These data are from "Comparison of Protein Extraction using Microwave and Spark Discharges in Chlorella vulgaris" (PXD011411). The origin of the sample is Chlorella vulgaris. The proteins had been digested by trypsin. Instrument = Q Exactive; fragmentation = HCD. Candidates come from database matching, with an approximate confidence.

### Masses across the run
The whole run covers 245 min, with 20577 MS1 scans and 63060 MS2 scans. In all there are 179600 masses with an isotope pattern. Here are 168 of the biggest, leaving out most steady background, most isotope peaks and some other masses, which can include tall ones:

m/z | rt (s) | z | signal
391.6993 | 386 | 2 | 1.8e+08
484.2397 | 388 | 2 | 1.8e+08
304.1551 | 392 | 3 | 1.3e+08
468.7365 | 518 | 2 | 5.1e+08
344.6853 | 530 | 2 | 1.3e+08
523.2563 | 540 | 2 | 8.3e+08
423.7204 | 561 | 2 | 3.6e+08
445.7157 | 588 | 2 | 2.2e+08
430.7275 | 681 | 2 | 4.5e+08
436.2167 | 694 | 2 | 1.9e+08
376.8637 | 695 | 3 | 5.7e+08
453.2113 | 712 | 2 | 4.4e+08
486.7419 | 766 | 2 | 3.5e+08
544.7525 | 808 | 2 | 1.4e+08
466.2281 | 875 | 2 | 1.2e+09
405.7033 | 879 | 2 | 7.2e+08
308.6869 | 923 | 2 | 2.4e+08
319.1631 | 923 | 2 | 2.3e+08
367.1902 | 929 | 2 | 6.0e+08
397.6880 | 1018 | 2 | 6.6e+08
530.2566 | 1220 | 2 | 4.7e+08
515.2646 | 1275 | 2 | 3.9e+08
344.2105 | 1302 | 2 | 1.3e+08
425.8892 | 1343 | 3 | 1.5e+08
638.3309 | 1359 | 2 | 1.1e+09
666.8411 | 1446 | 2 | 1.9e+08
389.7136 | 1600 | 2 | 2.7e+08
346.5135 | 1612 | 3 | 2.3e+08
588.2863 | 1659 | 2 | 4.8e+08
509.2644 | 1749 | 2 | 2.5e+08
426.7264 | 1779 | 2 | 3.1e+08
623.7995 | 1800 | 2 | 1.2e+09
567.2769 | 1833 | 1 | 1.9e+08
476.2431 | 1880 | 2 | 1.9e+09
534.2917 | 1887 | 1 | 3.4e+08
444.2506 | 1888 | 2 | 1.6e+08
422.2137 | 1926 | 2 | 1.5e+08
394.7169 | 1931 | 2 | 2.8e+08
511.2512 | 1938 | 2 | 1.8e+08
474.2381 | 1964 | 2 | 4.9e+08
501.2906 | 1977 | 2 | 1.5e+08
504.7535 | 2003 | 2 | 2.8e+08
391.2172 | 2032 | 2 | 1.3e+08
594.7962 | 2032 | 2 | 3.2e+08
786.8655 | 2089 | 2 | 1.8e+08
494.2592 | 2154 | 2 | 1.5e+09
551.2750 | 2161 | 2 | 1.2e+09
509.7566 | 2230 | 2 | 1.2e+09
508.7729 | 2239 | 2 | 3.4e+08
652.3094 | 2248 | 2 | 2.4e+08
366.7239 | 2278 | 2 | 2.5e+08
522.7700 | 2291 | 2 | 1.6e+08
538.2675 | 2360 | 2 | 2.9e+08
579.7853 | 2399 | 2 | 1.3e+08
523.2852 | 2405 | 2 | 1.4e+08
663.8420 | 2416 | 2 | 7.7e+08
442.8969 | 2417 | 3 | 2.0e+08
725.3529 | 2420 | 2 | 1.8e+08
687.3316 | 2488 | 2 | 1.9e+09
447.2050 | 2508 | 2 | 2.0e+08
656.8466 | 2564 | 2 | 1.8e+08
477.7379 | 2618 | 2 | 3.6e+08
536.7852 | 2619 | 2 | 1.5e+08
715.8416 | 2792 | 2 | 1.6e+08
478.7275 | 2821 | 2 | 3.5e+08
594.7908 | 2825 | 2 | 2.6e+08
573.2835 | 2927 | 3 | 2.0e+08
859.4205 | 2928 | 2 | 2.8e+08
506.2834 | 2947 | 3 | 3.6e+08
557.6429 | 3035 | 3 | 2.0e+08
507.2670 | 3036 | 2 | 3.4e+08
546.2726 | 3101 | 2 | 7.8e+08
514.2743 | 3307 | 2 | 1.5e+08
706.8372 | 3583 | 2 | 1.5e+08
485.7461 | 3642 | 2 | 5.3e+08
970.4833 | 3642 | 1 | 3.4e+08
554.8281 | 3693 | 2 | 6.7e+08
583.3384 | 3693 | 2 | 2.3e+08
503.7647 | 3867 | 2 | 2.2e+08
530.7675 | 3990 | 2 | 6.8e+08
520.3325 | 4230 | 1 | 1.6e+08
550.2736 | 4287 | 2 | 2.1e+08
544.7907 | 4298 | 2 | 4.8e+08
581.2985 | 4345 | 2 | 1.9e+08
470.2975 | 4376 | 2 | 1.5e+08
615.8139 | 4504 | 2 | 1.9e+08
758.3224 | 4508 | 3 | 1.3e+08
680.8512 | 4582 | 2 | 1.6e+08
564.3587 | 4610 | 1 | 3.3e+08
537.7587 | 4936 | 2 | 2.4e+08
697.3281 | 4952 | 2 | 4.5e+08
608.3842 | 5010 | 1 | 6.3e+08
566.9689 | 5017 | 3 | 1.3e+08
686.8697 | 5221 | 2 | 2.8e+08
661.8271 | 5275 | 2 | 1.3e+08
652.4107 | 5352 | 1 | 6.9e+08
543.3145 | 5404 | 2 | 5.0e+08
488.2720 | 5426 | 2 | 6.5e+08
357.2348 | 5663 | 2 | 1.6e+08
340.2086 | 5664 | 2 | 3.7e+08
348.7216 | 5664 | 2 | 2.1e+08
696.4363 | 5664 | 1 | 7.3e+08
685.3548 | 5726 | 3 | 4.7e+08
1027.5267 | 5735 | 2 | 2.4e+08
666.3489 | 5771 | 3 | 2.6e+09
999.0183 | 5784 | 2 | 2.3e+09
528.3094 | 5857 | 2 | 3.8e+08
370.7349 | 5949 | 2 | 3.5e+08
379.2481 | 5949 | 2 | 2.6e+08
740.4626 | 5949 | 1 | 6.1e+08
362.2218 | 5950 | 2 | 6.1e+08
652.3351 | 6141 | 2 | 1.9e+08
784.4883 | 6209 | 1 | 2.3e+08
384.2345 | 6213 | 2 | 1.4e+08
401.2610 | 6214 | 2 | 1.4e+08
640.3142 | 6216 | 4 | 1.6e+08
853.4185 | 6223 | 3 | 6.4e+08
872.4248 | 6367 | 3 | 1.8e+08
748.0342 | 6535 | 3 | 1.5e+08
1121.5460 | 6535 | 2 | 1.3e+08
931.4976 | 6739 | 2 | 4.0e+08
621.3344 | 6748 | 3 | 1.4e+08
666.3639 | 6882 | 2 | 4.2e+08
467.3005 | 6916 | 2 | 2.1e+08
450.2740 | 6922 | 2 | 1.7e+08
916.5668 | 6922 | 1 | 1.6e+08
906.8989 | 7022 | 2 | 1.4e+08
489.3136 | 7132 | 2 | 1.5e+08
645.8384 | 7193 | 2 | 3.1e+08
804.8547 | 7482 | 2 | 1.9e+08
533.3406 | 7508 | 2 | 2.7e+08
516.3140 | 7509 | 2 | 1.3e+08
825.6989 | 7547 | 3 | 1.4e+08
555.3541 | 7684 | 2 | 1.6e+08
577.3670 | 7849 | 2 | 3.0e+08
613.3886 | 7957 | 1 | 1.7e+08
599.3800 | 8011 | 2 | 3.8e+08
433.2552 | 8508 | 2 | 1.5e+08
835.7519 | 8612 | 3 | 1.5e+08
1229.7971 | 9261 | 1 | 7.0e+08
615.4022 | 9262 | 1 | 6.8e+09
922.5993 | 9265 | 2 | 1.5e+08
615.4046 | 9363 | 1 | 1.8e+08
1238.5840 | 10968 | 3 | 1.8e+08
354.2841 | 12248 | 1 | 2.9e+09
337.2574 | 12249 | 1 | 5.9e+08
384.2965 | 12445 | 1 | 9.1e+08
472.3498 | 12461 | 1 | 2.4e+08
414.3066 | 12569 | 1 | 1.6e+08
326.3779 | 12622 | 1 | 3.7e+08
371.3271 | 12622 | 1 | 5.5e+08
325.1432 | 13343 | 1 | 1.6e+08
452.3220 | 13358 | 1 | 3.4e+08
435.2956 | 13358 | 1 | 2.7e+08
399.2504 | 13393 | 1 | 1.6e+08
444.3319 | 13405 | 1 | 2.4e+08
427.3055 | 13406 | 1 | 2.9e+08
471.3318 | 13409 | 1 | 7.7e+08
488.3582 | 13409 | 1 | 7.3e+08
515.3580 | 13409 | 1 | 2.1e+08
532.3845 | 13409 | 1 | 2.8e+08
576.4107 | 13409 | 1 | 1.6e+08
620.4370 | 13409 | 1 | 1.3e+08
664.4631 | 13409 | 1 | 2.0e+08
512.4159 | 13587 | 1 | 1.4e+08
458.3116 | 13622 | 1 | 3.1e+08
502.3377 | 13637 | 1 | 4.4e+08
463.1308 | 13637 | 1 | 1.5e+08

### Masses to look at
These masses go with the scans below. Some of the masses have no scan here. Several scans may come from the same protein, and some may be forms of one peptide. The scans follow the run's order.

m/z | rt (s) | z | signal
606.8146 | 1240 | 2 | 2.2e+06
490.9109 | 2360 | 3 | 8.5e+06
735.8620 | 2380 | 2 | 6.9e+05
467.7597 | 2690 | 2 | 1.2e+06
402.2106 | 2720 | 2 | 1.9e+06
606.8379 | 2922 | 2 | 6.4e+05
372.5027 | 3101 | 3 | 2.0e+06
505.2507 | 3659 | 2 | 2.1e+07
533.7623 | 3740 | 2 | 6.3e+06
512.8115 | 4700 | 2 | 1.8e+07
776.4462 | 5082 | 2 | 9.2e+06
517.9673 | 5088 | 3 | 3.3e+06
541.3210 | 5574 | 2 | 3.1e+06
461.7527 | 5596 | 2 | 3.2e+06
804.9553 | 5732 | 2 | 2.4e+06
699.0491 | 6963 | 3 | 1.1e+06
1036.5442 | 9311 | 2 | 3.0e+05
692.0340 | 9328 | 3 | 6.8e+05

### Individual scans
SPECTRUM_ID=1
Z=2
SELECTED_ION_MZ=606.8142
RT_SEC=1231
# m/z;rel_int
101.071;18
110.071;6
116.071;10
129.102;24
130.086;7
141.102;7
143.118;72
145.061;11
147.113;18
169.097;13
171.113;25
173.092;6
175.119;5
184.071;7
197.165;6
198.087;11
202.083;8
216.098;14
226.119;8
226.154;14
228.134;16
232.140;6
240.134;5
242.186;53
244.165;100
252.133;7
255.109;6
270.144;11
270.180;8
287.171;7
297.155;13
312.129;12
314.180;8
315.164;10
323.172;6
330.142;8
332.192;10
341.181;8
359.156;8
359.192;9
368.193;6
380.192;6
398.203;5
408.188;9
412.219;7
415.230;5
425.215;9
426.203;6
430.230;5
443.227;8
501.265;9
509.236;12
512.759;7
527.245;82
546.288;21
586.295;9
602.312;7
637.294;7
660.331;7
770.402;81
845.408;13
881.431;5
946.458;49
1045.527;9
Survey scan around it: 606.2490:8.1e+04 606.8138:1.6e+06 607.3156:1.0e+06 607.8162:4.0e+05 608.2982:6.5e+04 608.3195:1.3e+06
Annotation:
| m/z | ion |
|---|---|
| 147.113 | y1 +K |
| 244.165 | y2 +P |
| 359.192 | y3 +D |
| 430.230 | y4 +A |
| 501.265 | y5 +A |
| 602.312 | y6 +T |
| 770.402 | y8 +PA |
| 171.113 | b2 +LG |
| 228.134 | b3 +G |
| 315.164 | b4 +S |
| 443.227 | b5 +Q |
| 129.102 | y1-H2O |
| 130.086 | y1-NH3 |
| 226.154 | y2-H2O |
| 341.181 | y3-H2O |
| 412.219 | y4-H2O |
| 881.431 | y9-NH3 |
| 512.759 | y11-H2O²⁺ |
| 297.155 | b4-H2O |
| 425.215 | b5-H2O |
| 143.118 | a2 |
| 287.171 | a4 |
| 415.230 | a5 |
| 141.102 | int. PA-CO |
| 145.061 | int. GS |
| 169.097 | int. PA |
| 173.092 | int. AT |
| 184.071 | int. GGS-H2O |
| 198.087 | int. SQ-H2O |
| 202.083 | int. GGS |
| 216.098 | int. SQ |
| 226.119 | int. QP |
| 252.133 | int. PAT-H2O |
| 270.144 | int. PAT |
| 330.142 | int. GGSQ |
| 359.156 | int. TAAD |
| 398.203 | int. QPAT |
| 527.245 | int. PATAAD |
| 101.071 | Q immonium |
Ranking:
  LGGSQPATAADPK - 0.99
Protein: WLM domain-containing protein (D9Q98_010218, A0A9D4TJS7)

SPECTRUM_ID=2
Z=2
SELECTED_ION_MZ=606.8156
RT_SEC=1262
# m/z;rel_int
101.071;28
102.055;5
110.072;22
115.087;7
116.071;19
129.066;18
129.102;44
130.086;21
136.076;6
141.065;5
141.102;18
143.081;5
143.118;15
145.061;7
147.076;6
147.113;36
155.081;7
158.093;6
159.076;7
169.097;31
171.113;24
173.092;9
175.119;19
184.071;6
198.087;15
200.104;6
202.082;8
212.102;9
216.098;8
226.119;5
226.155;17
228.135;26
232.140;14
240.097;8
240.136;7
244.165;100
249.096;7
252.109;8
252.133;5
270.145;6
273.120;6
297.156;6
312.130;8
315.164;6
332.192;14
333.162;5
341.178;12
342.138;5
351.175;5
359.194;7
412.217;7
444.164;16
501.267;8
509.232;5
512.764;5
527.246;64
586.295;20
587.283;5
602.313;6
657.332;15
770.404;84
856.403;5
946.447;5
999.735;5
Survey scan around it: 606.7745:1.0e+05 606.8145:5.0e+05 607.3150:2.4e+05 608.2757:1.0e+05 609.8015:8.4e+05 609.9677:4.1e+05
The same precursor as scan 1. Recurring here: scan 1's b3, b4, y1, y2, y3, y5, y6 and y8.
Annotation:
| m/z | ion |
|---|---|
| 147.113 | y1 +K |
| 244.165 | y2 +P |
| 359.194 | y3 +D |
| 501.267 | y5 +AA |
| 602.313 | y6 +T |
| 770.404 | y8 +PA |
| 171.113 | b2 +LG |
| 228.135 | b3 +G |
| 315.164 | b4 +S |
| 129.102 | y1-H2O |
| 130.086 | y1-NH3 |
| 226.155 | y2-H2O |
| 341.178 | y3-H2O |
| 412.217 | y4-H2O |
| 297.156 | b4-H2O |
| 143.118 | a2 |
| 184.071 | int. GGS-H2O |
| 202.082 | int. GGS |
| 252.133 | int. PAT-H2O |
| 270.145 | int. PAT |
| 273.120 | int. GSQ |
| 527.246 | int. PATAAD |
| 101.071 | Q immonium |
Ranking:
  LGGSQPATAADPK - 0.99
Protein: WLM domain-containing protein (D9Q98_010218, A0A9D4TJS7)

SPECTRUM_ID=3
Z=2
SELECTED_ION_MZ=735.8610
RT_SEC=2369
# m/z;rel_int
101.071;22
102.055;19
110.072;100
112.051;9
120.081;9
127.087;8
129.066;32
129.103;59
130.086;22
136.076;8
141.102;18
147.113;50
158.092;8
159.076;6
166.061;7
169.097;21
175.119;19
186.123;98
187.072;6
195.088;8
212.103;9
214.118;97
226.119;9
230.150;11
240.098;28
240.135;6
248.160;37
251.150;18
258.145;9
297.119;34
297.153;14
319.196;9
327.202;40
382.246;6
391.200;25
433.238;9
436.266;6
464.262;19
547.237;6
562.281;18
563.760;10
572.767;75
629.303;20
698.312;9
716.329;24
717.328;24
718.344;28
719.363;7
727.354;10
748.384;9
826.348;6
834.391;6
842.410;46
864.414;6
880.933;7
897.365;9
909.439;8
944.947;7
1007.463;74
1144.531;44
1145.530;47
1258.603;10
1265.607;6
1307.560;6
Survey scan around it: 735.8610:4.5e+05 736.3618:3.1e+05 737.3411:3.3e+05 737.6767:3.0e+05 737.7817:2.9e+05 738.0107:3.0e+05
Annotation:
| m/z | ion |
|---|---|
| 147.113 | y1 +K |
| 248.160 | y2 +T |
| 319.196 | y3 +A |
| 433.238 | y4 +N |
| 562.281 | y5 +E |
| 748.384 | y7 +SV |
| 1007.463 | y10 +GSD |
| 1144.531 | y11 +H |
| 572.767 | y11²⁺ |
| 629.303 | y12²⁺ +I |
| 214.118 | b2 +NV |
| 327.202 | b3 +I |
| 464.262 | b4 +H |
| 909.439 | b9 |
| 129.103 | y1-H2O |
| 130.086 | y1-NH3 |
| 230.150 | y2-H2O |
| 563.760 | y11-H2O²⁺ |
| 186.123 | a2 |
| 436.266 | a4 |
| 727.354 | parent-NH3²⁺ |
| 195.088 | int. HG |
| 251.150 | int. IH |
| 102.055 | E immonium |
| 110.072 | H immonium |
| 1145.530 | y11 iso1 |
Ranking:
  NVIHGSDSVENATK - 0.99
Protein: Nucleoside diphosphate kinase (D9Q98_001017, A0A9D4Z1R2)

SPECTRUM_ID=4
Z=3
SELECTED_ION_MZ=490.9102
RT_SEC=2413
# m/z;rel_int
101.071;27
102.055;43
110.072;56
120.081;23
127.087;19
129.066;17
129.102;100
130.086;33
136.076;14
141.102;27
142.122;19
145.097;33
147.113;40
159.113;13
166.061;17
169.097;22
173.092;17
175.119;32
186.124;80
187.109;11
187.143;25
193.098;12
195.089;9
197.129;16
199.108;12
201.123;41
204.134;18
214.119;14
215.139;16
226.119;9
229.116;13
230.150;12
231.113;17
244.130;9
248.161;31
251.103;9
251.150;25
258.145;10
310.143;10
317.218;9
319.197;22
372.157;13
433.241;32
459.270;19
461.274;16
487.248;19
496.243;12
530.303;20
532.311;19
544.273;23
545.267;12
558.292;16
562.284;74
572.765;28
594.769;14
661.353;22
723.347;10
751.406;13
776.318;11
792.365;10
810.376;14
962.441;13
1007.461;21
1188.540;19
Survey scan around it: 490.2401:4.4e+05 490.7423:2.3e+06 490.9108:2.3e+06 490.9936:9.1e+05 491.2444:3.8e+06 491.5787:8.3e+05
Same neutral mass as scan 3, at another charge. The peaks in common include that scan's b2, y1, y2, y3, y4, y5, y10 and y11²⁺.
Annotation:
| m/z | ion |
|---|---|
| 147.113 | y1 +K |
| 248.161 | y2 +T |
| 319.197 | y3 +A |
| 433.241 | y4 +N |
| 562.284 | y5 +E |
| 661.353 | y6 +V |
| 1007.461 | y10 |
| 572.765 | y11²⁺ +H |
| 214.119 | b2 +NV |
| 723.347 | b7 |
| 810.376 | b8 +S |
| 129.102 | y1-H2O |
| 130.086 | y1-NH3 |
| 230.150 | y2-H2O |
| 544.273 | y5-H2O |
| 792.365 | b8-H2O |
| 186.124 | a2 |
| 102.055 | E immonium |
| 110.072 | H immonium |
Ranking:
  NVIHGSDSVENATK - 0.99
Protein: Nucleoside diphosphate kinase (D9Q98_001017, A0A9D4Z1R2)

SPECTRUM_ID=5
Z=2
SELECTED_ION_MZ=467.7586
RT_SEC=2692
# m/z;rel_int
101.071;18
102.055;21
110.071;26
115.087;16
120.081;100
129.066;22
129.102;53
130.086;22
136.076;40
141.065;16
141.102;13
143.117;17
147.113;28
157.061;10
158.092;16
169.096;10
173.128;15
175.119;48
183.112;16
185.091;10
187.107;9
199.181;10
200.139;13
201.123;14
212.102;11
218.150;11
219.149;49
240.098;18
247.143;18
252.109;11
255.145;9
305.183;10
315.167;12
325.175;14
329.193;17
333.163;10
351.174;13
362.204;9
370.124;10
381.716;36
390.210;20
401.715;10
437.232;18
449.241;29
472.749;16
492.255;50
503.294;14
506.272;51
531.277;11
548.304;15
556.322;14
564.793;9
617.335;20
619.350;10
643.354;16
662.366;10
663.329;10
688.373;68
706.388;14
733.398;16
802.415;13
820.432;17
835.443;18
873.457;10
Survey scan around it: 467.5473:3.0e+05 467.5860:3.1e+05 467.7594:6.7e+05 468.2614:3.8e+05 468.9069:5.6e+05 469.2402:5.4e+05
Annotation:
| m/z | ion |
|---|---|
| 175.119 | y1 +R |
| 390.210 | y4 +SGA |
| 503.294 | y5 +L |
| 617.335 | y6 +N |
| 688.373 | y7 +A |
| 835.443 | y8 +F |
| 247.143 | b2 +VF |
| 158.092 | y1-NH3 |
| 219.149 | a2 |
| 315.167 | int. NLS |
| 120.081 | F immonium |
Ranking:
  VFANLSGAR - 0.99
Protein: Uncharacterized protein (D9Q98_007540, A0A9D4TLA9)

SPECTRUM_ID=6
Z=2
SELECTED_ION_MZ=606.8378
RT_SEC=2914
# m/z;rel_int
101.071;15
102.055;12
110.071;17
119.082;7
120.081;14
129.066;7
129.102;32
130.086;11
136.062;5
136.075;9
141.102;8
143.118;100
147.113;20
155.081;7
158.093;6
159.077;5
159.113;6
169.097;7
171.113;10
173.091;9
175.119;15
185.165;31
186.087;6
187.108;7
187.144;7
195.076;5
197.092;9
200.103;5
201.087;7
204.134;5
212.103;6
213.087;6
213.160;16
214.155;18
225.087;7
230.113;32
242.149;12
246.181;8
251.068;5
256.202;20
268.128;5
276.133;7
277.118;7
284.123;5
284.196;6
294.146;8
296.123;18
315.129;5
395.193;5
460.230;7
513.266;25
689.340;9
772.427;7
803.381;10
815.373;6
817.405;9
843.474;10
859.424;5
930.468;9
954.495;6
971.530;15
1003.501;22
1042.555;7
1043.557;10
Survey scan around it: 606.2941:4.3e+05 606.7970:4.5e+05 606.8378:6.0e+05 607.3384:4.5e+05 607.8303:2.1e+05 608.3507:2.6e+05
Annotation:
| m/z | ion |
|---|---|
| 175.119 | y1 +R |
| 772.427 | y7 |
| 843.474 | y8 +A |
| 971.530 | y9 +Q |
| 1042.555 | y10 +A |
| 171.113 | b1 +(cam)-L |
| 242.149 | b2 +A |
| 158.093 | y1-NH3 |
| 954.495 | y9-NH3 |
| 513.266 | y10-NH3²⁺ |
| 143.118 | a1 |
| 214.155 | a2 |
| 101.071 | Q immonium |
| 102.055 | E immonium |
Ranking:
  (cam)-LAQAQEAGVLR - 0.80
  something unlisted - 0.20
Protein: Uncharacterized protein (D9Q98_007540, A0A9D4TLA9), if the peptide is right

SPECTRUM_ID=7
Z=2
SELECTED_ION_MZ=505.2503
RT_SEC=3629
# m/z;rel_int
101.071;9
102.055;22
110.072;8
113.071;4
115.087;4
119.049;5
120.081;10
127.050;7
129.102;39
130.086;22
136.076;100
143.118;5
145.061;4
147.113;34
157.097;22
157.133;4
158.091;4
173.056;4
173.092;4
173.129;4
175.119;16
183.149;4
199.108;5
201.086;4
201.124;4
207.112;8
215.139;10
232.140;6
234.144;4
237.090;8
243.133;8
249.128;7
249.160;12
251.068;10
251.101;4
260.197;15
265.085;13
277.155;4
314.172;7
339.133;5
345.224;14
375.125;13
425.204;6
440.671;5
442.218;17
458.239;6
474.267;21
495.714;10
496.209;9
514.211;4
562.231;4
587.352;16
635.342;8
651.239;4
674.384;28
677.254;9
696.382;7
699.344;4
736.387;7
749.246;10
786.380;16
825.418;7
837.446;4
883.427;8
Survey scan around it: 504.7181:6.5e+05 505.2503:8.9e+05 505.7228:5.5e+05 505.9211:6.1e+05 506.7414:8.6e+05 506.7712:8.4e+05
Annotation:
| m/z | ion |
|---|---|
| 175.119 | y1 +R |
| 232.140 | y2 +G |
| 345.224 | y3 +I |
| 474.267 | y4 +E |
| 587.352 | y5 +I |
| 674.384 | y6 +S |
| 837.446 | y7 +Y |
| 173.056 | b2 +GD |
| 158.091 | y1-NH3 |
| 145.061 | a2 |
| 102.055 | E immonium |
| 136.076 | Y immonium |
Ranking:
  GDYSIEIGR - 0.99
Protein: Nucleoside diphosphate kinase (D9Q98_001017, A0A9D4Z1R2)

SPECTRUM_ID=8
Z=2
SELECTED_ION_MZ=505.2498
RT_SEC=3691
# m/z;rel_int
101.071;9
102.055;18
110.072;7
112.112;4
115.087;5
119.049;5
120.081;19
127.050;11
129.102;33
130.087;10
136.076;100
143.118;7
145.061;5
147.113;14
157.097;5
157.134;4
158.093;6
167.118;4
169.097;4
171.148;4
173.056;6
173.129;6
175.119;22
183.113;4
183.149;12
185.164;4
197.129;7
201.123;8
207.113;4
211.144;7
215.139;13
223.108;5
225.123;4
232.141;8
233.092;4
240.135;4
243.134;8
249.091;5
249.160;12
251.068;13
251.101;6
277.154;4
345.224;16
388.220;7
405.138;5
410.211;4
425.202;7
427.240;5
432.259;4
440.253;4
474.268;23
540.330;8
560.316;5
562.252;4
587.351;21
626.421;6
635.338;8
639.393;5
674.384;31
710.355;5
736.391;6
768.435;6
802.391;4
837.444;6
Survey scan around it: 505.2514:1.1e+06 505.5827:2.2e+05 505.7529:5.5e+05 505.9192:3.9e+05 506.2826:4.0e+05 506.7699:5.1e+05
The same precursor as scan 7. Shared peaks include scan 7's b2, y1, y2, y3, y4, y5, y6 and y7.
Annotation:
| m/z | ion |
|---|---|
| 175.119 | y1 +R |
| 232.141 | y2 +G |
| 345.224 | y3 +I |
| 474.268 | y4 +E |
| 587.351 | y5 +I |
| 674.384 | y6 +S |
| 837.444 | y7 +Y |
| 173.056 | b2 +GD |
| 158.093 | y1-NH3 |
| 405.138 | b4-H2O |
| 145.061 | a2 |
| 102.055 | E immonium |
| 136.076 | Y immonium |
Ranking:
  GDYSIEIGR - 0.99
Protein: Nucleoside diphosphate kinase (D9Q98_001017, A0A9D4Z1R2)

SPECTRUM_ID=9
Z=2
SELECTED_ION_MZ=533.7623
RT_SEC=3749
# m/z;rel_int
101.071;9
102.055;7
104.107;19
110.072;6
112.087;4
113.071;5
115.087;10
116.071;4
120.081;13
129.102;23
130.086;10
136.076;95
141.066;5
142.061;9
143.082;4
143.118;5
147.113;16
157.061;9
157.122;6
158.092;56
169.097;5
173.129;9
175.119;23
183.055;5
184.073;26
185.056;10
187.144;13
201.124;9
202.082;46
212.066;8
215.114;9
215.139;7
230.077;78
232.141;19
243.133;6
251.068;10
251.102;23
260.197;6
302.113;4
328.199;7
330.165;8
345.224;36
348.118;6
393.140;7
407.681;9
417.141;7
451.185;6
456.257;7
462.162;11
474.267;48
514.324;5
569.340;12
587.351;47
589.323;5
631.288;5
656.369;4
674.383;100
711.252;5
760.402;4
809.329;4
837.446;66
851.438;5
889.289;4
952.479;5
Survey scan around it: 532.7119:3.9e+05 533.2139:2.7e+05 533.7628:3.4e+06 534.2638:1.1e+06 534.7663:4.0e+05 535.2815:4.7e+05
Relative to scan 7, this peptide measures about 57.02 Da heavier. Recurring here: that scan's y1, y2, y3, y4, y5, y6 and y7. Moved by the same mass: that scan's b2 to 230.077.
Annotation:
| m/z | ion |
|---|---|
| 175.119 | y1 +R |
| 232.141 | y2 +G |
| 345.224 | y3 +I |
| 474.267 | y4 +E |
| 587.351 | y5 +I |
| 674.383 | y6 +S |
| 837.446 | y7 +Y |
| 952.479 | y8 +D |
| 230.077 | b2 +(cam)-GD |
| 393.140 | b3 +Y |
| 158.092 | y1-NH3 |
| 215.114 | y2-NH3 |
| 328.199 | y3-NH3 |
| 456.257 | y4-H2O |
| 569.340 | y5-H2O |
| 656.369 | y6-H2O |
| 212.066 | b2-H2O |
| 462.162 | b4-H2O |
| 202.082 | a2 |
| 173.129 | int. SI-CO |
| 201.124 | int. SI |
| 215.139 | int. IE-CO |
| 243.133 | int. IE |
| 251.102 | int. YS |
| 330.165 | int. SIE |
| 102.055 | E immonium |
| 112.087 | R-NH3 immonium |
| 136.076 | Y immonium |
Ranking:
  (cam)-GDYSIEIGR - 0.90
Protein: Nucleoside diphosphate kinase (D9Q98_001017, A0A9D4Z1R2)

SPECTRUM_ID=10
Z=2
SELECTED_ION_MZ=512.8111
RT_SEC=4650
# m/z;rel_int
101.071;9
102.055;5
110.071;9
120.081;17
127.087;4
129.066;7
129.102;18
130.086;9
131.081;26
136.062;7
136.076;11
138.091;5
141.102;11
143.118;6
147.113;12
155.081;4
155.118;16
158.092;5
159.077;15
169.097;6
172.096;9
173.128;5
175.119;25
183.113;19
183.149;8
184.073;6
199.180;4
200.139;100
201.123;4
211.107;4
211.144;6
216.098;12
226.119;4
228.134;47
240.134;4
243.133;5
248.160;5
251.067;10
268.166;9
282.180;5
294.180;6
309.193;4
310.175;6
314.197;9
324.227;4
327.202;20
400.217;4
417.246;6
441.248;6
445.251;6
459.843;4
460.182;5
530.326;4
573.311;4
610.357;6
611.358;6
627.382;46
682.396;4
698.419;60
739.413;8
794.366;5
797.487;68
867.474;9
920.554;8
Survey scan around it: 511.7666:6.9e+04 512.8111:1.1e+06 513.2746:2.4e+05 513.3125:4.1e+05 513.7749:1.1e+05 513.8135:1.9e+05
Annotation:
| m/z | ion |
|---|---|
| 175.119 | y1 +R |
| 417.246 | y3 +LE |
| 530.326 | y4 +I |
| 627.382 | y5 +P |
| 314.197 | y5²⁺ |
| 698.419 | y6 +A |
| 797.487 | y7 +V |
| 228.134 | b2 +NL |
| 327.202 | b3 +V |
| 158.092 | y1-NH3 |
| 400.217 | y3-NH3 |
| 610.357 | y5-NH3 |
| 211.107 | b2-NH3 |
| 309.193 | b3-H2O |
| 310.175 | b3-NH3 |
| 200.139 | a2 |
| 141.102 | int. AP-CO |
| 169.097 | int. AP |
| 183.149 | int. PI-CO |
| 211.144 | int. PI |
| 243.133 | int. LE |
| 268.166 | int. VAP |
| 282.180 | int. API |
| 324.227 | int. PIL |
| 102.055 | E immonium |
Ranking:
  NLVAPILER - 0.99
Protein: Nucleoside diphosphate kinase (D9Q98_001017, A0A9D4Z1R2)

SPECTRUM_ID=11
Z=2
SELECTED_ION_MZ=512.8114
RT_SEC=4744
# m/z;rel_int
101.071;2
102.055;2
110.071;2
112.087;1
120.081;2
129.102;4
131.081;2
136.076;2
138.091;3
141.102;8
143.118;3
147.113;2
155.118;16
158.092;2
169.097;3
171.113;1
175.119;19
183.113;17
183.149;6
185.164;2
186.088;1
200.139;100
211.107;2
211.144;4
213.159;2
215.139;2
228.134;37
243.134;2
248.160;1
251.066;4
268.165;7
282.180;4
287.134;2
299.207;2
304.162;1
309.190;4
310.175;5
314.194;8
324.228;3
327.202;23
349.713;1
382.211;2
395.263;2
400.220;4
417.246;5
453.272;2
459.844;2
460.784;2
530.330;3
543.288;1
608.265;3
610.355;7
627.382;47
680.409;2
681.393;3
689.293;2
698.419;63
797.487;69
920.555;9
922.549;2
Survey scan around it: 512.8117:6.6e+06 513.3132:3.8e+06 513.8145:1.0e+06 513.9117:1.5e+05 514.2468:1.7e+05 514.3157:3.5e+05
The same precursor as scan 10, but 2 min later. Shared peaks include scan 10's b3, y1, y3, y4, y5, y5²⁺, y6 and y7.
Annotation:
| m/z | ion |
|---|---|
| 175.119 | y1 +R |
| 304.162 | y2 +E |
| 417.246 | y3 +L |
| 530.330 | y4 +I |
| 627.382 | y5 +P |
| 314.194 | y5²⁺ |
| 698.419 | y6 +A |
| 349.713 | y6²⁺ |
| 797.487 | y7 +V |
| 228.134 | b2 +NL |
| 327.202 | b3 +V |
| 158.092 | y1-NH3 |
| 287.134 | y2-NH3 |
| 400.220 | y3-NH3 |
| 610.355 | y5-NH3 |
| 680.409 | y6-H2O |
| 681.393 | y6-NH3 |
| 211.107 | b2-NH3 |
| 309.190 | b3-H2O |
| 310.175 | b3-NH3 |
| 200.139 | a2 |
| 299.207 | a3 |
| 141.102 | int. AP-CO |
| 143.118 | int. VA-CO |
| 169.097 | int. AP |
| 171.113 | int. VA |
| 183.149 | int. PI-CO |
| 185.164 | int. LV-CO |
| 211.144 | int. PI |
| 213.159 | int. LV |
| 215.139 | int. LE-CO |
| 243.134 | int. LE |
| 268.165 | int. VAP |
| 282.180 | int. API |
| 324.228 | int. PIL |
| 395.263 | int. APIL |
| 453.272 | int. PILE |
| 102.055 | E immonium |
| 112.087 | R-NH3 immonium |
Ranking:
  NLVAPILER - 0.99
Protein: Nucleoside diphosphate kinase (D9Q98_001017, A0A9D4Z1R2)

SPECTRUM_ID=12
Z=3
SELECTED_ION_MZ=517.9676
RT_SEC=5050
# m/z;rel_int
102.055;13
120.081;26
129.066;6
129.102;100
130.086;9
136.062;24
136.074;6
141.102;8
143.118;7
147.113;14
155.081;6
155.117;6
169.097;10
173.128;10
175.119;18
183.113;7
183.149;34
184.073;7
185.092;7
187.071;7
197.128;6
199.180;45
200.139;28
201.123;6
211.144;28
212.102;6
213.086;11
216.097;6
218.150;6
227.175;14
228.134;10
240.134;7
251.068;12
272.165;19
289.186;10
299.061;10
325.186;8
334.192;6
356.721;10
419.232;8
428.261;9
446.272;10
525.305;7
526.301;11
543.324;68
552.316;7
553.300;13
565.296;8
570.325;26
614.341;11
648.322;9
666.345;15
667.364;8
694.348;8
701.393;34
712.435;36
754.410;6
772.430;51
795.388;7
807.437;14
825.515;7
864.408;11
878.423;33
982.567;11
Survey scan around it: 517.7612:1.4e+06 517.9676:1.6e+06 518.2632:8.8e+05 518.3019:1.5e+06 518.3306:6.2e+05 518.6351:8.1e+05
Annotation:
| m/z | ion |
|---|---|
| 175.119 | y1 +R |
| 446.272 | y4 +GTI |
| 543.324 | y5 +P |
| 272.165 | y5²⁺ |
| 701.393 | y7 +SA |
| 772.430 | y8 +A |
| 982.567 | y10 +PL |
| 227.175 | b2 +LI |
| 570.325 | b6 |
| 428.261 | y4-H2O |
| 526.301 | y5-NH3 |
| 552.316 | b6-H2O |
| 553.300 | b6-NH3 |
| 199.180 | a2 |
| 325.186 | int. NPL |
Ranking:
  LIGATNPLASAPGTIR - 0.99
Protein: Nucleoside diphosphate kinase (D9Q98_001017, A0A9D4Z1R2)

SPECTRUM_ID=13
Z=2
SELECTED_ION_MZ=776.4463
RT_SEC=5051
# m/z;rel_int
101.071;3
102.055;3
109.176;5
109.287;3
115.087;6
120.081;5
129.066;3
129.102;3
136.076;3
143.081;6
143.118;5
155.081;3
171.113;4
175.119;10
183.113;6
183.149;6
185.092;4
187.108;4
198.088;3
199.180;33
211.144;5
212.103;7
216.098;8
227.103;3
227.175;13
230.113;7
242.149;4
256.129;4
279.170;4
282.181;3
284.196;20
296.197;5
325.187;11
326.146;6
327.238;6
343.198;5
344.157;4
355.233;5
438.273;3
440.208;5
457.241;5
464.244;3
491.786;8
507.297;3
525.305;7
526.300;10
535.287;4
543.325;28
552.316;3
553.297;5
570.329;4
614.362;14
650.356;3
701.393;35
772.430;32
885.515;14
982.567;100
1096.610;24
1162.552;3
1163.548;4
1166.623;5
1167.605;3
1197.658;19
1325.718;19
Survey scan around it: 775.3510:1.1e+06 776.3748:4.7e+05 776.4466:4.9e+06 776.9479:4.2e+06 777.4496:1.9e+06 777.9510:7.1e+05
Same neutral mass as scan 12, in a different charge state and at about the same time. The peaks in common include scan 12's b2, b6, y1, y5, y7, y8 and y10.
Annotation:
| m/z | ion |
|---|---|
| 175.119 | y1 +R |
| 543.325 | y5 |
| 614.362 | y6 +A |
| 701.393 | y7 +S |
| 772.430 | y8 +A |
| 885.515 | y9 +L |
| 982.567 | y10 +P |
| 491.786 | y10²⁺ |
| 1096.610 | y11 +N |
| 1197.658 | y12 +T |
| 1325.718 | y14 +GA |
| 227.175 | b2 +LI |
| 284.196 | b3 +G |
| 355.233 | b4 +A |
| 570.329 | b6 +TN |
| 526.300 | y5-NH3 |
| 438.273 | b5-H2O |
| 552.316 | b6-H2O |
| 553.297 | b6-NH3 |
| 650.356 | b7-NH3 |
| 199.180 | a2 |
| 327.238 | a4 |
| 101.071 | int. GA-CO |
| 129.066 | int. GA |
| 143.118 | int. IG-CO |
| 155.081 | int. PG |
| 171.113 | int. IG |
| 183.149 | int. PL-CO |
| 198.088 | int. TN-H2O |
| 211.144 | int. PL |
| 212.103 | int. NP |
| 216.098 | int. TN |
| 230.113 | int. GAT |
| 242.149 | int. IGA |
| 256.129 | int. SAP |
| 282.181 | int. PLA |
| 325.187 | int. NPL |
| 343.198 | int. IGAT |
| 344.157 | int. GATN |
Ranking:
  LIGATNPLASAPGTIR - 0.99
Protein: Nucleoside diphosphate kinase (D9Q98_001017, A0A9D4Z1R2)

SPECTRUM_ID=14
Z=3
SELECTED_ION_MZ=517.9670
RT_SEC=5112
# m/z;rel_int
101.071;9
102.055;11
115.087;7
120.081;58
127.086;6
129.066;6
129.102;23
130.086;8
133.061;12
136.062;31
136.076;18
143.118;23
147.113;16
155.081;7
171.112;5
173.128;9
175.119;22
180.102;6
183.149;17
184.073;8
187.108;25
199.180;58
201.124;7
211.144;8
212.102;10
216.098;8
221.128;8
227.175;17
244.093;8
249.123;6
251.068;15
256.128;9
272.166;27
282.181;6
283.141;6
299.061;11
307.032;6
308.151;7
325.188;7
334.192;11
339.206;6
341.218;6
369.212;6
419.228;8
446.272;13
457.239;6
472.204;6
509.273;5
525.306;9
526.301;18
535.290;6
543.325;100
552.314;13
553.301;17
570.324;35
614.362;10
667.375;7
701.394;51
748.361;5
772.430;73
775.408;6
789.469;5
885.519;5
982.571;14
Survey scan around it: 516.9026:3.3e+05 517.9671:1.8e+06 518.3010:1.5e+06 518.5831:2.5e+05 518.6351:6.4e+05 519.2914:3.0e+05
The same neutral mass as scan 13, in a different charge state. Recurring here: scan 13's b6, y1, y5, y6, y7, y8, y9 and y10.
Annotation:
| m/z | ion |
|---|---|
| 175.119 | y1 +R |
| 446.272 | y4 +GTI |
| 543.325 | y5 +P |
| 272.166 | y5²⁺ |
| 614.362 | y6 +A |
| 701.394 | y7 +S |
| 772.430 | y8 +A |
| 885.519 | y9 +L |
| 982.571 | y10 +P |
| 227.175 | b2 +LI |
| 570.324 | b6 |
| 667.375 | b7 +P |
| 526.301 | y5-NH3 |
| 552.314 | b6-H2O |
| 553.301 | b6-NH3 |
| 199.180 | a2 |
| 101.071 | int. GA-CO |
| 127.086 | int. PG-CO |
| 129.066 | int. GA |
| 143.118 | int. IG-CO |
| 155.081 | int. PG |
| 171.112 | int. IG |
| 183.149 | int. PL-CO |
| 211.144 | int. PL |
| 212.102 | int. NP |
| 216.098 | int. TN |
| 256.128 | int. SAP |
| 282.181 | int. PLA |
| 325.188 | int. NPL |
| 369.212 | int. PLAS |
Ranking:
  LIGATNPLASAPGTIR - 0.99
Protein: Nucleoside diphosphate kinase (D9Q98_001017, A0A9D4Z1R2)

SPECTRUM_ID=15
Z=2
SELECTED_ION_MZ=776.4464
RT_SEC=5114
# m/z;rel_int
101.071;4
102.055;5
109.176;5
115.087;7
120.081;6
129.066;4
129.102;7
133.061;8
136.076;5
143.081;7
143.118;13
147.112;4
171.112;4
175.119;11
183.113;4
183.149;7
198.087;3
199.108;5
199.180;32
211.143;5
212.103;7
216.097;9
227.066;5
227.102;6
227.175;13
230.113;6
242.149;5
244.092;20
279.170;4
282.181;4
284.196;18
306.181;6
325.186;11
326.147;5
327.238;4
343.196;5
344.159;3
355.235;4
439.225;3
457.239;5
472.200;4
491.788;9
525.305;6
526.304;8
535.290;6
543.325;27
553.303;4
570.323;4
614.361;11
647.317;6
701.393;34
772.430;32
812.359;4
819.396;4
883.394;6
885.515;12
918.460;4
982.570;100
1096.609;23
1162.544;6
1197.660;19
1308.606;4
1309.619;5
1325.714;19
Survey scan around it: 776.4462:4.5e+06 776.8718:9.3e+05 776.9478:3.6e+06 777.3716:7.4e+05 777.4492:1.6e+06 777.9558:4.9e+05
Same precursor as scan 13. Recurring here: scan 13's y7, y8, y9, y10, y10²⁺, y11, y12 and y14.
Annotation:
| m/z | ion |
|---|---|
| 175.119 | y1 +R |
| 543.325 | y5 |
| 614.361 | y6 +A |
| 701.393 | y7 +S |
| 772.430 | y8 +A |
| 885.515 | y9 +L |
| 982.570 | y10 +P |
| 491.788 | y10²⁺ |
| 1096.609 | y11 +N |
| 1197.660 | y12 +T |
| 1325.714 | y14 +GA |
| 227.175 | b2 +LI |
| 284.196 | b3 +G |
| 355.235 | b4 +A |
| 570.323 | b6 +TN |
| 553.303 | b6-NH3 |
| 199.180 | a2 |
| 327.238 | a4 |
| 101.071 | int. GA-CO |
| 129.066 | int. GA |
| 143.118 | int. IG-CO |
| 171.112 | int. IG |
| 183.149 | int. PL-CO |
| 198.087 | int. TN-H2O |
| 211.143 | int. PL |
| 212.103 | int. NP |
| 216.097 | int. TN |
| 230.113 | int. GAT |
| 242.149 | int. IGA |
| 282.181 | int. PLA |
| 325.186 | int. NPL |
| 343.196 | int. IGAT |
| 344.159 | int. GATN |
Ranking:
  LIGATNPLASAPGTIR - 0.99
Protein: Nucleoside diphosphate kinase (D9Q98_001017, A0A9D4Z1R2)

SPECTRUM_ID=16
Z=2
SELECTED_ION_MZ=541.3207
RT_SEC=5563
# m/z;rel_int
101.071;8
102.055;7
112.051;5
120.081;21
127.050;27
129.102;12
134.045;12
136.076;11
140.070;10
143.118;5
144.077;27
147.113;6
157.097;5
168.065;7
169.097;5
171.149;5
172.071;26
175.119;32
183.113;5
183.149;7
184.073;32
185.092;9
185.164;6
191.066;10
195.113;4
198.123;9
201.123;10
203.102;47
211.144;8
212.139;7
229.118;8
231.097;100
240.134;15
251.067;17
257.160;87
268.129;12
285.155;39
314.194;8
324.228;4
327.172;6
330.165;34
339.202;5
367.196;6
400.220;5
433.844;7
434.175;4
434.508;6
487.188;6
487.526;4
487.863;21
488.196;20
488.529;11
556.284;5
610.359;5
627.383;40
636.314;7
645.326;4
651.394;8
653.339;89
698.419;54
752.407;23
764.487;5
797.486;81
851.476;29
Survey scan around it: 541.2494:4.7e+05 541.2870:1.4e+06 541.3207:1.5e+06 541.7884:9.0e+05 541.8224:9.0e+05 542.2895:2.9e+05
Compared with scan 11, the neutral mass is about 57.02 Da heavier. Shared peaks include scan 11's y1, y5, y5²⁺, y6 and y7. Shifted by that mass: scan 11's b2 to 285.155.
Annotation:
| m/z | ion |
|---|---|
| 175.119 | y1 +R |
| 627.383 | y5 |
| 314.194 | y5²⁺ |
| 698.419 | y6 +A |
| 797.486 | y7 +V |
| 172.071 | b1 +(cam)-N |
| 285.155 | b2 +L |
| 400.220 | y3-NH3 |
| 610.359 | y5-NH3 |
| 268.129 | b2-NH3 |
| 367.196 | b3-NH3 |
| 144.077 | a1 |
| 257.160 | a2 |
| 324.228 | int. PIL |
| 102.055 | E immonium |
Ranking:
  (cam)-NLVAPILER - 0.80
  something unlisted - 0.20
Protein: Nucleoside diphosphate kinase (D9Q98_001017, A0A9D4Z1R2), if the peptide is right

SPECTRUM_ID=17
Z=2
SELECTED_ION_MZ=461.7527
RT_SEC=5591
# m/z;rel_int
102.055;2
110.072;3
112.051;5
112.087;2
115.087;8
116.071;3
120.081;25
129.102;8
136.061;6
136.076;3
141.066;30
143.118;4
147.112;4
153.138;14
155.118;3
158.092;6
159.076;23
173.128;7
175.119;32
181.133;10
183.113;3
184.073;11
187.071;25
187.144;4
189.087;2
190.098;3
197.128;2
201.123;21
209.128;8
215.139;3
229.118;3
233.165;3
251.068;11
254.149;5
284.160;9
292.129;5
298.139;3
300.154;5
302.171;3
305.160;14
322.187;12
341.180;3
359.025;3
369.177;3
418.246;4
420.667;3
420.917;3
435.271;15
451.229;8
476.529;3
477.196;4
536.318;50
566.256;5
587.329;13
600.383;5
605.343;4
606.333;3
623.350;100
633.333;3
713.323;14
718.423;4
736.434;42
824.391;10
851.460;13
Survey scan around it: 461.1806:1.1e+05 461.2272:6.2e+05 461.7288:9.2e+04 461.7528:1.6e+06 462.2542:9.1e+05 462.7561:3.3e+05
Annotation: none made
Ranking: not identified

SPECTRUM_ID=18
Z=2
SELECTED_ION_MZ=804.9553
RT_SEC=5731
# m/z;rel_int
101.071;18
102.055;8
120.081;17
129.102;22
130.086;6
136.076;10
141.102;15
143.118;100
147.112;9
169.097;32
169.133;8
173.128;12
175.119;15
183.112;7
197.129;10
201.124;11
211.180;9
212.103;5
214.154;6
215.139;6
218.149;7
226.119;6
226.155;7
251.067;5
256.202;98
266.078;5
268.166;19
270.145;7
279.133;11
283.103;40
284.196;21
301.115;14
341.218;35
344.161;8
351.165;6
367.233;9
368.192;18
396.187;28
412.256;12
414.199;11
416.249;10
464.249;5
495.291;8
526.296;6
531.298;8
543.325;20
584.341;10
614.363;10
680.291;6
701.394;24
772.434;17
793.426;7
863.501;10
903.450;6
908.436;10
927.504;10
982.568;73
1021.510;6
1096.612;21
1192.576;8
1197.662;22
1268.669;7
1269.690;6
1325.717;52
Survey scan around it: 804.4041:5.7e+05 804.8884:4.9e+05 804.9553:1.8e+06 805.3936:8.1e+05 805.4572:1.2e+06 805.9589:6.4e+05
Against scan 12, the neutral mass is about 57.02 Da heavier. The peaks in common include scan 12's y1, y5, y7, y8 and y10. Shifted by that mass: scan 12's b2 to 284.196.
Annotation:
| m/z | ion |
|---|---|
| 175.119 | y1 +R |
| 543.325 | y5 |
| 614.363 | y6 +A |
| 701.394 | y7 +S |
| 772.434 | y8 +A |
| 982.568 | y10 +PL |
| 1096.612 | y11 +N |
| 1197.662 | y12 +T |
| 1325.717 | y14 +GA |
| 284.196 | b2 +(cam)-LI |
| 341.218 | b3 +G |
| 412.256 | b4 +A |
| 526.296 | y5-NH3 |
| 495.291 | b5-H2O |
| 143.118 | a1 |
| 256.202 | a2 |
| 141.102 | int. AP-CO |
| 169.097 | int. AP |
| 197.129 | int. TI-H2O |
| 212.103 | int. NP |
| 215.139 | int. TI |
| 226.119 | int. APG |
Ranking:
  (cam)-LIGATNPLASAPGTIR - 0.65
  something unlisted - 0.35
Protein: Nucleoside diphosphate kinase (D9Q98_001017, A0A9D4Z1R2), if the peptide is right

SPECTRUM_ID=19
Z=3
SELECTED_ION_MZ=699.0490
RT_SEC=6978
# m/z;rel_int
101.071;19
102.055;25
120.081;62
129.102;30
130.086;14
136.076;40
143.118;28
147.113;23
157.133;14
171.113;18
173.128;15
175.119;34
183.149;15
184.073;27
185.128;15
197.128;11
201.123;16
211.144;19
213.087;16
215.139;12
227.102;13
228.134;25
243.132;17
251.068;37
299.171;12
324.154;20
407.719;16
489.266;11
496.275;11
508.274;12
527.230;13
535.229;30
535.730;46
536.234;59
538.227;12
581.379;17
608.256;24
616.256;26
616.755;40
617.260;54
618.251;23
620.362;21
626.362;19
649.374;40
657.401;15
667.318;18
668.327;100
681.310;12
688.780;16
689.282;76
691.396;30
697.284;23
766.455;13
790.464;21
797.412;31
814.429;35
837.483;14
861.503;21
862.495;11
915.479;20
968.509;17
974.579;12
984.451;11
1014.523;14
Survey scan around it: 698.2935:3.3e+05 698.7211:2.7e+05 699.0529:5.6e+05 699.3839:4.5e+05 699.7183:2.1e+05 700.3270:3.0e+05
Annotation:
| m/z | ion |
|---|---|
| 147.113 | y1 +K |
| 620.362 | y6 |
| 691.396 | y7 +A |
| 790.464 | y8 +V |
| 861.503 | y9 +A |
| 974.579 | y10 +I |
| 649.374 | y13²⁺ +PPE |
| 228.134 | b3 +AGV |
| 299.171 | b4 +A |
| 797.412 | b9 |
| 129.102 | y1-H2O |
| 130.086 | y1-NH3 |
| 101.071 | a2 |
| 102.055 | E immonium |
Ranking:
  AGVAVDANVPPEIAVAATSTLK selected as M+1 - 0.75
  AGVAVDAN(deam)VPPEIAVAATSTLK - 0.15
Protein: WLM domain-containing protein (D9Q98_010218, A0A9D4TJS7)

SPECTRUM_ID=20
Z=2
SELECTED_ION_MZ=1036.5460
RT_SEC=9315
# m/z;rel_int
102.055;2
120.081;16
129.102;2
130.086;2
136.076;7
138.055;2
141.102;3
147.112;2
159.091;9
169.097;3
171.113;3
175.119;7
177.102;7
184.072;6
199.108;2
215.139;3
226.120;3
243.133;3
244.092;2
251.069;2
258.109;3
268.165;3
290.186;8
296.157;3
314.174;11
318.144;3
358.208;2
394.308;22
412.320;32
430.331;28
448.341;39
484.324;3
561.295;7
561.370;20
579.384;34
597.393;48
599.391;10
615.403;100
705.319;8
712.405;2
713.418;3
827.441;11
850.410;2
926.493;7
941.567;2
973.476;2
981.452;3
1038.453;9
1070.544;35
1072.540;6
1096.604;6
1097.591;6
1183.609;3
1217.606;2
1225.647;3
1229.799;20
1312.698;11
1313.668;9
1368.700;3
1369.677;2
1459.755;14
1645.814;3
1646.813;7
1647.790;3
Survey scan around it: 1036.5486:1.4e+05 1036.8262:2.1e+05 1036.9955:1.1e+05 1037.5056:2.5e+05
Annotation:
| m/z | ion |
|---|---|
| 175.119 | y1 +R |
| 484.324 | y4 +PVL |
| 712.405 | y6 +NN |
| 827.441 | y7 +D |
| 926.493 | y8 +V |
| 1096.604 | y10 +GL |
| 1225.647 | y11 +E |
| 1312.698 | y12 +S |
| 1459.755 | y13 +F |
| 1645.814 | y14 +W |
| 243.133 | b2 +EL |
| 314.174 | b3 +A |
| 296.157 | b3-H2O |
| 102.055 | a1 |
| 215.139 | a2 |
| 120.081 | F immonium |
| 159.091 | W immonium |
Ranking:
  ELALWFSEGLVDNNPVLR - 0.99
Protein: Nucleoside diphosphate kinase (D9Q98_001017, A0A9D4Z1R2)

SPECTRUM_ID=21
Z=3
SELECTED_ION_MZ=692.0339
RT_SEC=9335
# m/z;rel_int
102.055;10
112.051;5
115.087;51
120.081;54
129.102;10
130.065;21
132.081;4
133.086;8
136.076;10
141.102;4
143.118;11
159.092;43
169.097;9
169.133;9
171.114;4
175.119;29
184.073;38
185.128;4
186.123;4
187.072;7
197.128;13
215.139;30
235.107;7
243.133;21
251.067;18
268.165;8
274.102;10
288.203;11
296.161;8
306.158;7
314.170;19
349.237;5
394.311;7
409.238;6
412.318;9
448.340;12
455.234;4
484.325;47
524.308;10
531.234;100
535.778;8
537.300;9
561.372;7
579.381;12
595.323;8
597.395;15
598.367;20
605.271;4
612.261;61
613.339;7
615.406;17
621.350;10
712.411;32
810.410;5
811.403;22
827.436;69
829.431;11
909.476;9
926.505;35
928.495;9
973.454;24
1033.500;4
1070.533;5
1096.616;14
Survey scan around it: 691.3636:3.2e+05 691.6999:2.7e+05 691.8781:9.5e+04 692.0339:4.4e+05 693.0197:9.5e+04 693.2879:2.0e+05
Annotation:
| m/z | ion |
|---|---|
| 175.119 | y1 +R |
| 288.203 | y2 +L |
| 484.325 | y4 +PV |
| 598.367 | y5 +N |
| 712.411 | y6 +N |
| 827.436 | y7 +D |
| 926.505 | y8 +V |
| 1096.616 | y10 +GL |
| 243.133 | b2 +EL |
| 314.170 | b3 +A |
| 613.339 | b5 +LW |
| 1033.500 | b9 |
| 810.410 | y7-NH3 |
| 909.476 | y8-NH3 |
| 296.161 | b3-H2O |
| 595.323 | b5-H2O |
| 829.431 | b7-H2O |
| 102.055 | a1 |
| 215.139 | a2 |
| 143.118 | int. GL-CO |
| 169.133 | int. PV-CO |
| 171.114 | int. GL |
| 185.128 | int. LA |
| 187.072 | int. EG |
| 197.128 | int. PV |
| 235.107 | int. FS |
| 274.102 | int. SEG |
| 120.081 | F immonium |
| 159.092 | W immonium |
Ranking:
  ELALWFSEGLVDNNPVLR selected as M+2 - 0.99
Protein: Nucleoside diphosphate kinase (D9Q98_001017, A0A9D4Z1R2)

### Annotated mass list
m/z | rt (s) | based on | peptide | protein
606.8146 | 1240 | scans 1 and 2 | LGGSQPATAADPK | WLM domain-containing protein (A0A9D4TJS7)
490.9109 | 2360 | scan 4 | NVIHGSDSVENATK | Nucleoside diphosphate kinase (A0A9D4Z1R2)
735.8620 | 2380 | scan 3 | NVIHGSDSVENATK | Nucleoside diphosphate kinase (A0A9D4Z1R2)
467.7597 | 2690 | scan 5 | VFANLSGAR | Uncharacterized protein (A0A9D4TLA9)
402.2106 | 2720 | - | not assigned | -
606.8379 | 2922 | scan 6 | (cam)-LAQAQEAGVLR (uncertain) | Uncharacterized protein (A0A9D4TLA9), if the peptide is right
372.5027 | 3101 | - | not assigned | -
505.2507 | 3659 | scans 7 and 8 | GDYSIEIGR | Nucleoside diphosphate kinase (A0A9D4Z1R2)
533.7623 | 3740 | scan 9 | (cam)-GDYSIEIGR | Nucleoside diphosphate kinase (A0A9D4Z1R2)
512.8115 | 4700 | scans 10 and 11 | NLVAPILER | Nucleoside diphosphate kinase (A0A9D4Z1R2)
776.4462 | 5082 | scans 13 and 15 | LIGATNPLASAPGTIR | Nucleoside diphosphate kinase (A0A9D4Z1R2)
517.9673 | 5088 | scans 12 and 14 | LIGATNPLASAPGTIR | Nucleoside diphosphate kinase (A0A9D4Z1R2)
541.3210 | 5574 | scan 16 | (cam)-NLVAPILER (uncertain) | Nucleoside diphosphate kinase (A0A9D4Z1R2), if the peptide is right
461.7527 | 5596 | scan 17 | not assigned | -
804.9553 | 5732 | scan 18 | (cam)-LIGATNPLASAPGTIR (uncertain) | Nucleoside diphosphate kinase (A0A9D4Z1R2), if the peptide is right
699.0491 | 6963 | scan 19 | AGVAVDANVPPEIAVAATSTLK selected as M+1 (uncertain) | WLM domain-containing protein (A0A9D4TJS7)
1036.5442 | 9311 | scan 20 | ELALWFSEGLVDNNPVLR | Nucleoside diphosphate kinase (A0A9D4Z1R2)
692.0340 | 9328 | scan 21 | ELALWFSEGLVDNNPVLR selected as M+2 | Nucleoside diphosphate kinase (A0A9D4Z1R2)

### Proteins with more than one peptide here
- Scans 1, 2 and 19: 2 peptides of WLM domain-containing protein (D9Q98_010218, A0A9D4TJS7). These scans cover residues 143-155 and 166-187 of its 283 residues.
- Scans 3, 4, 7, 8, 9, 10, 11, 12, 13, 14, 15, 20 and 21: 5 peptides of Nucleoside diphosphate kinase (D9Q98_001017, A0A9D4Z1R2). These scans cover residues 16-24 and 87-143 of its 148 residues. Scans 16 and 18 may belong here too.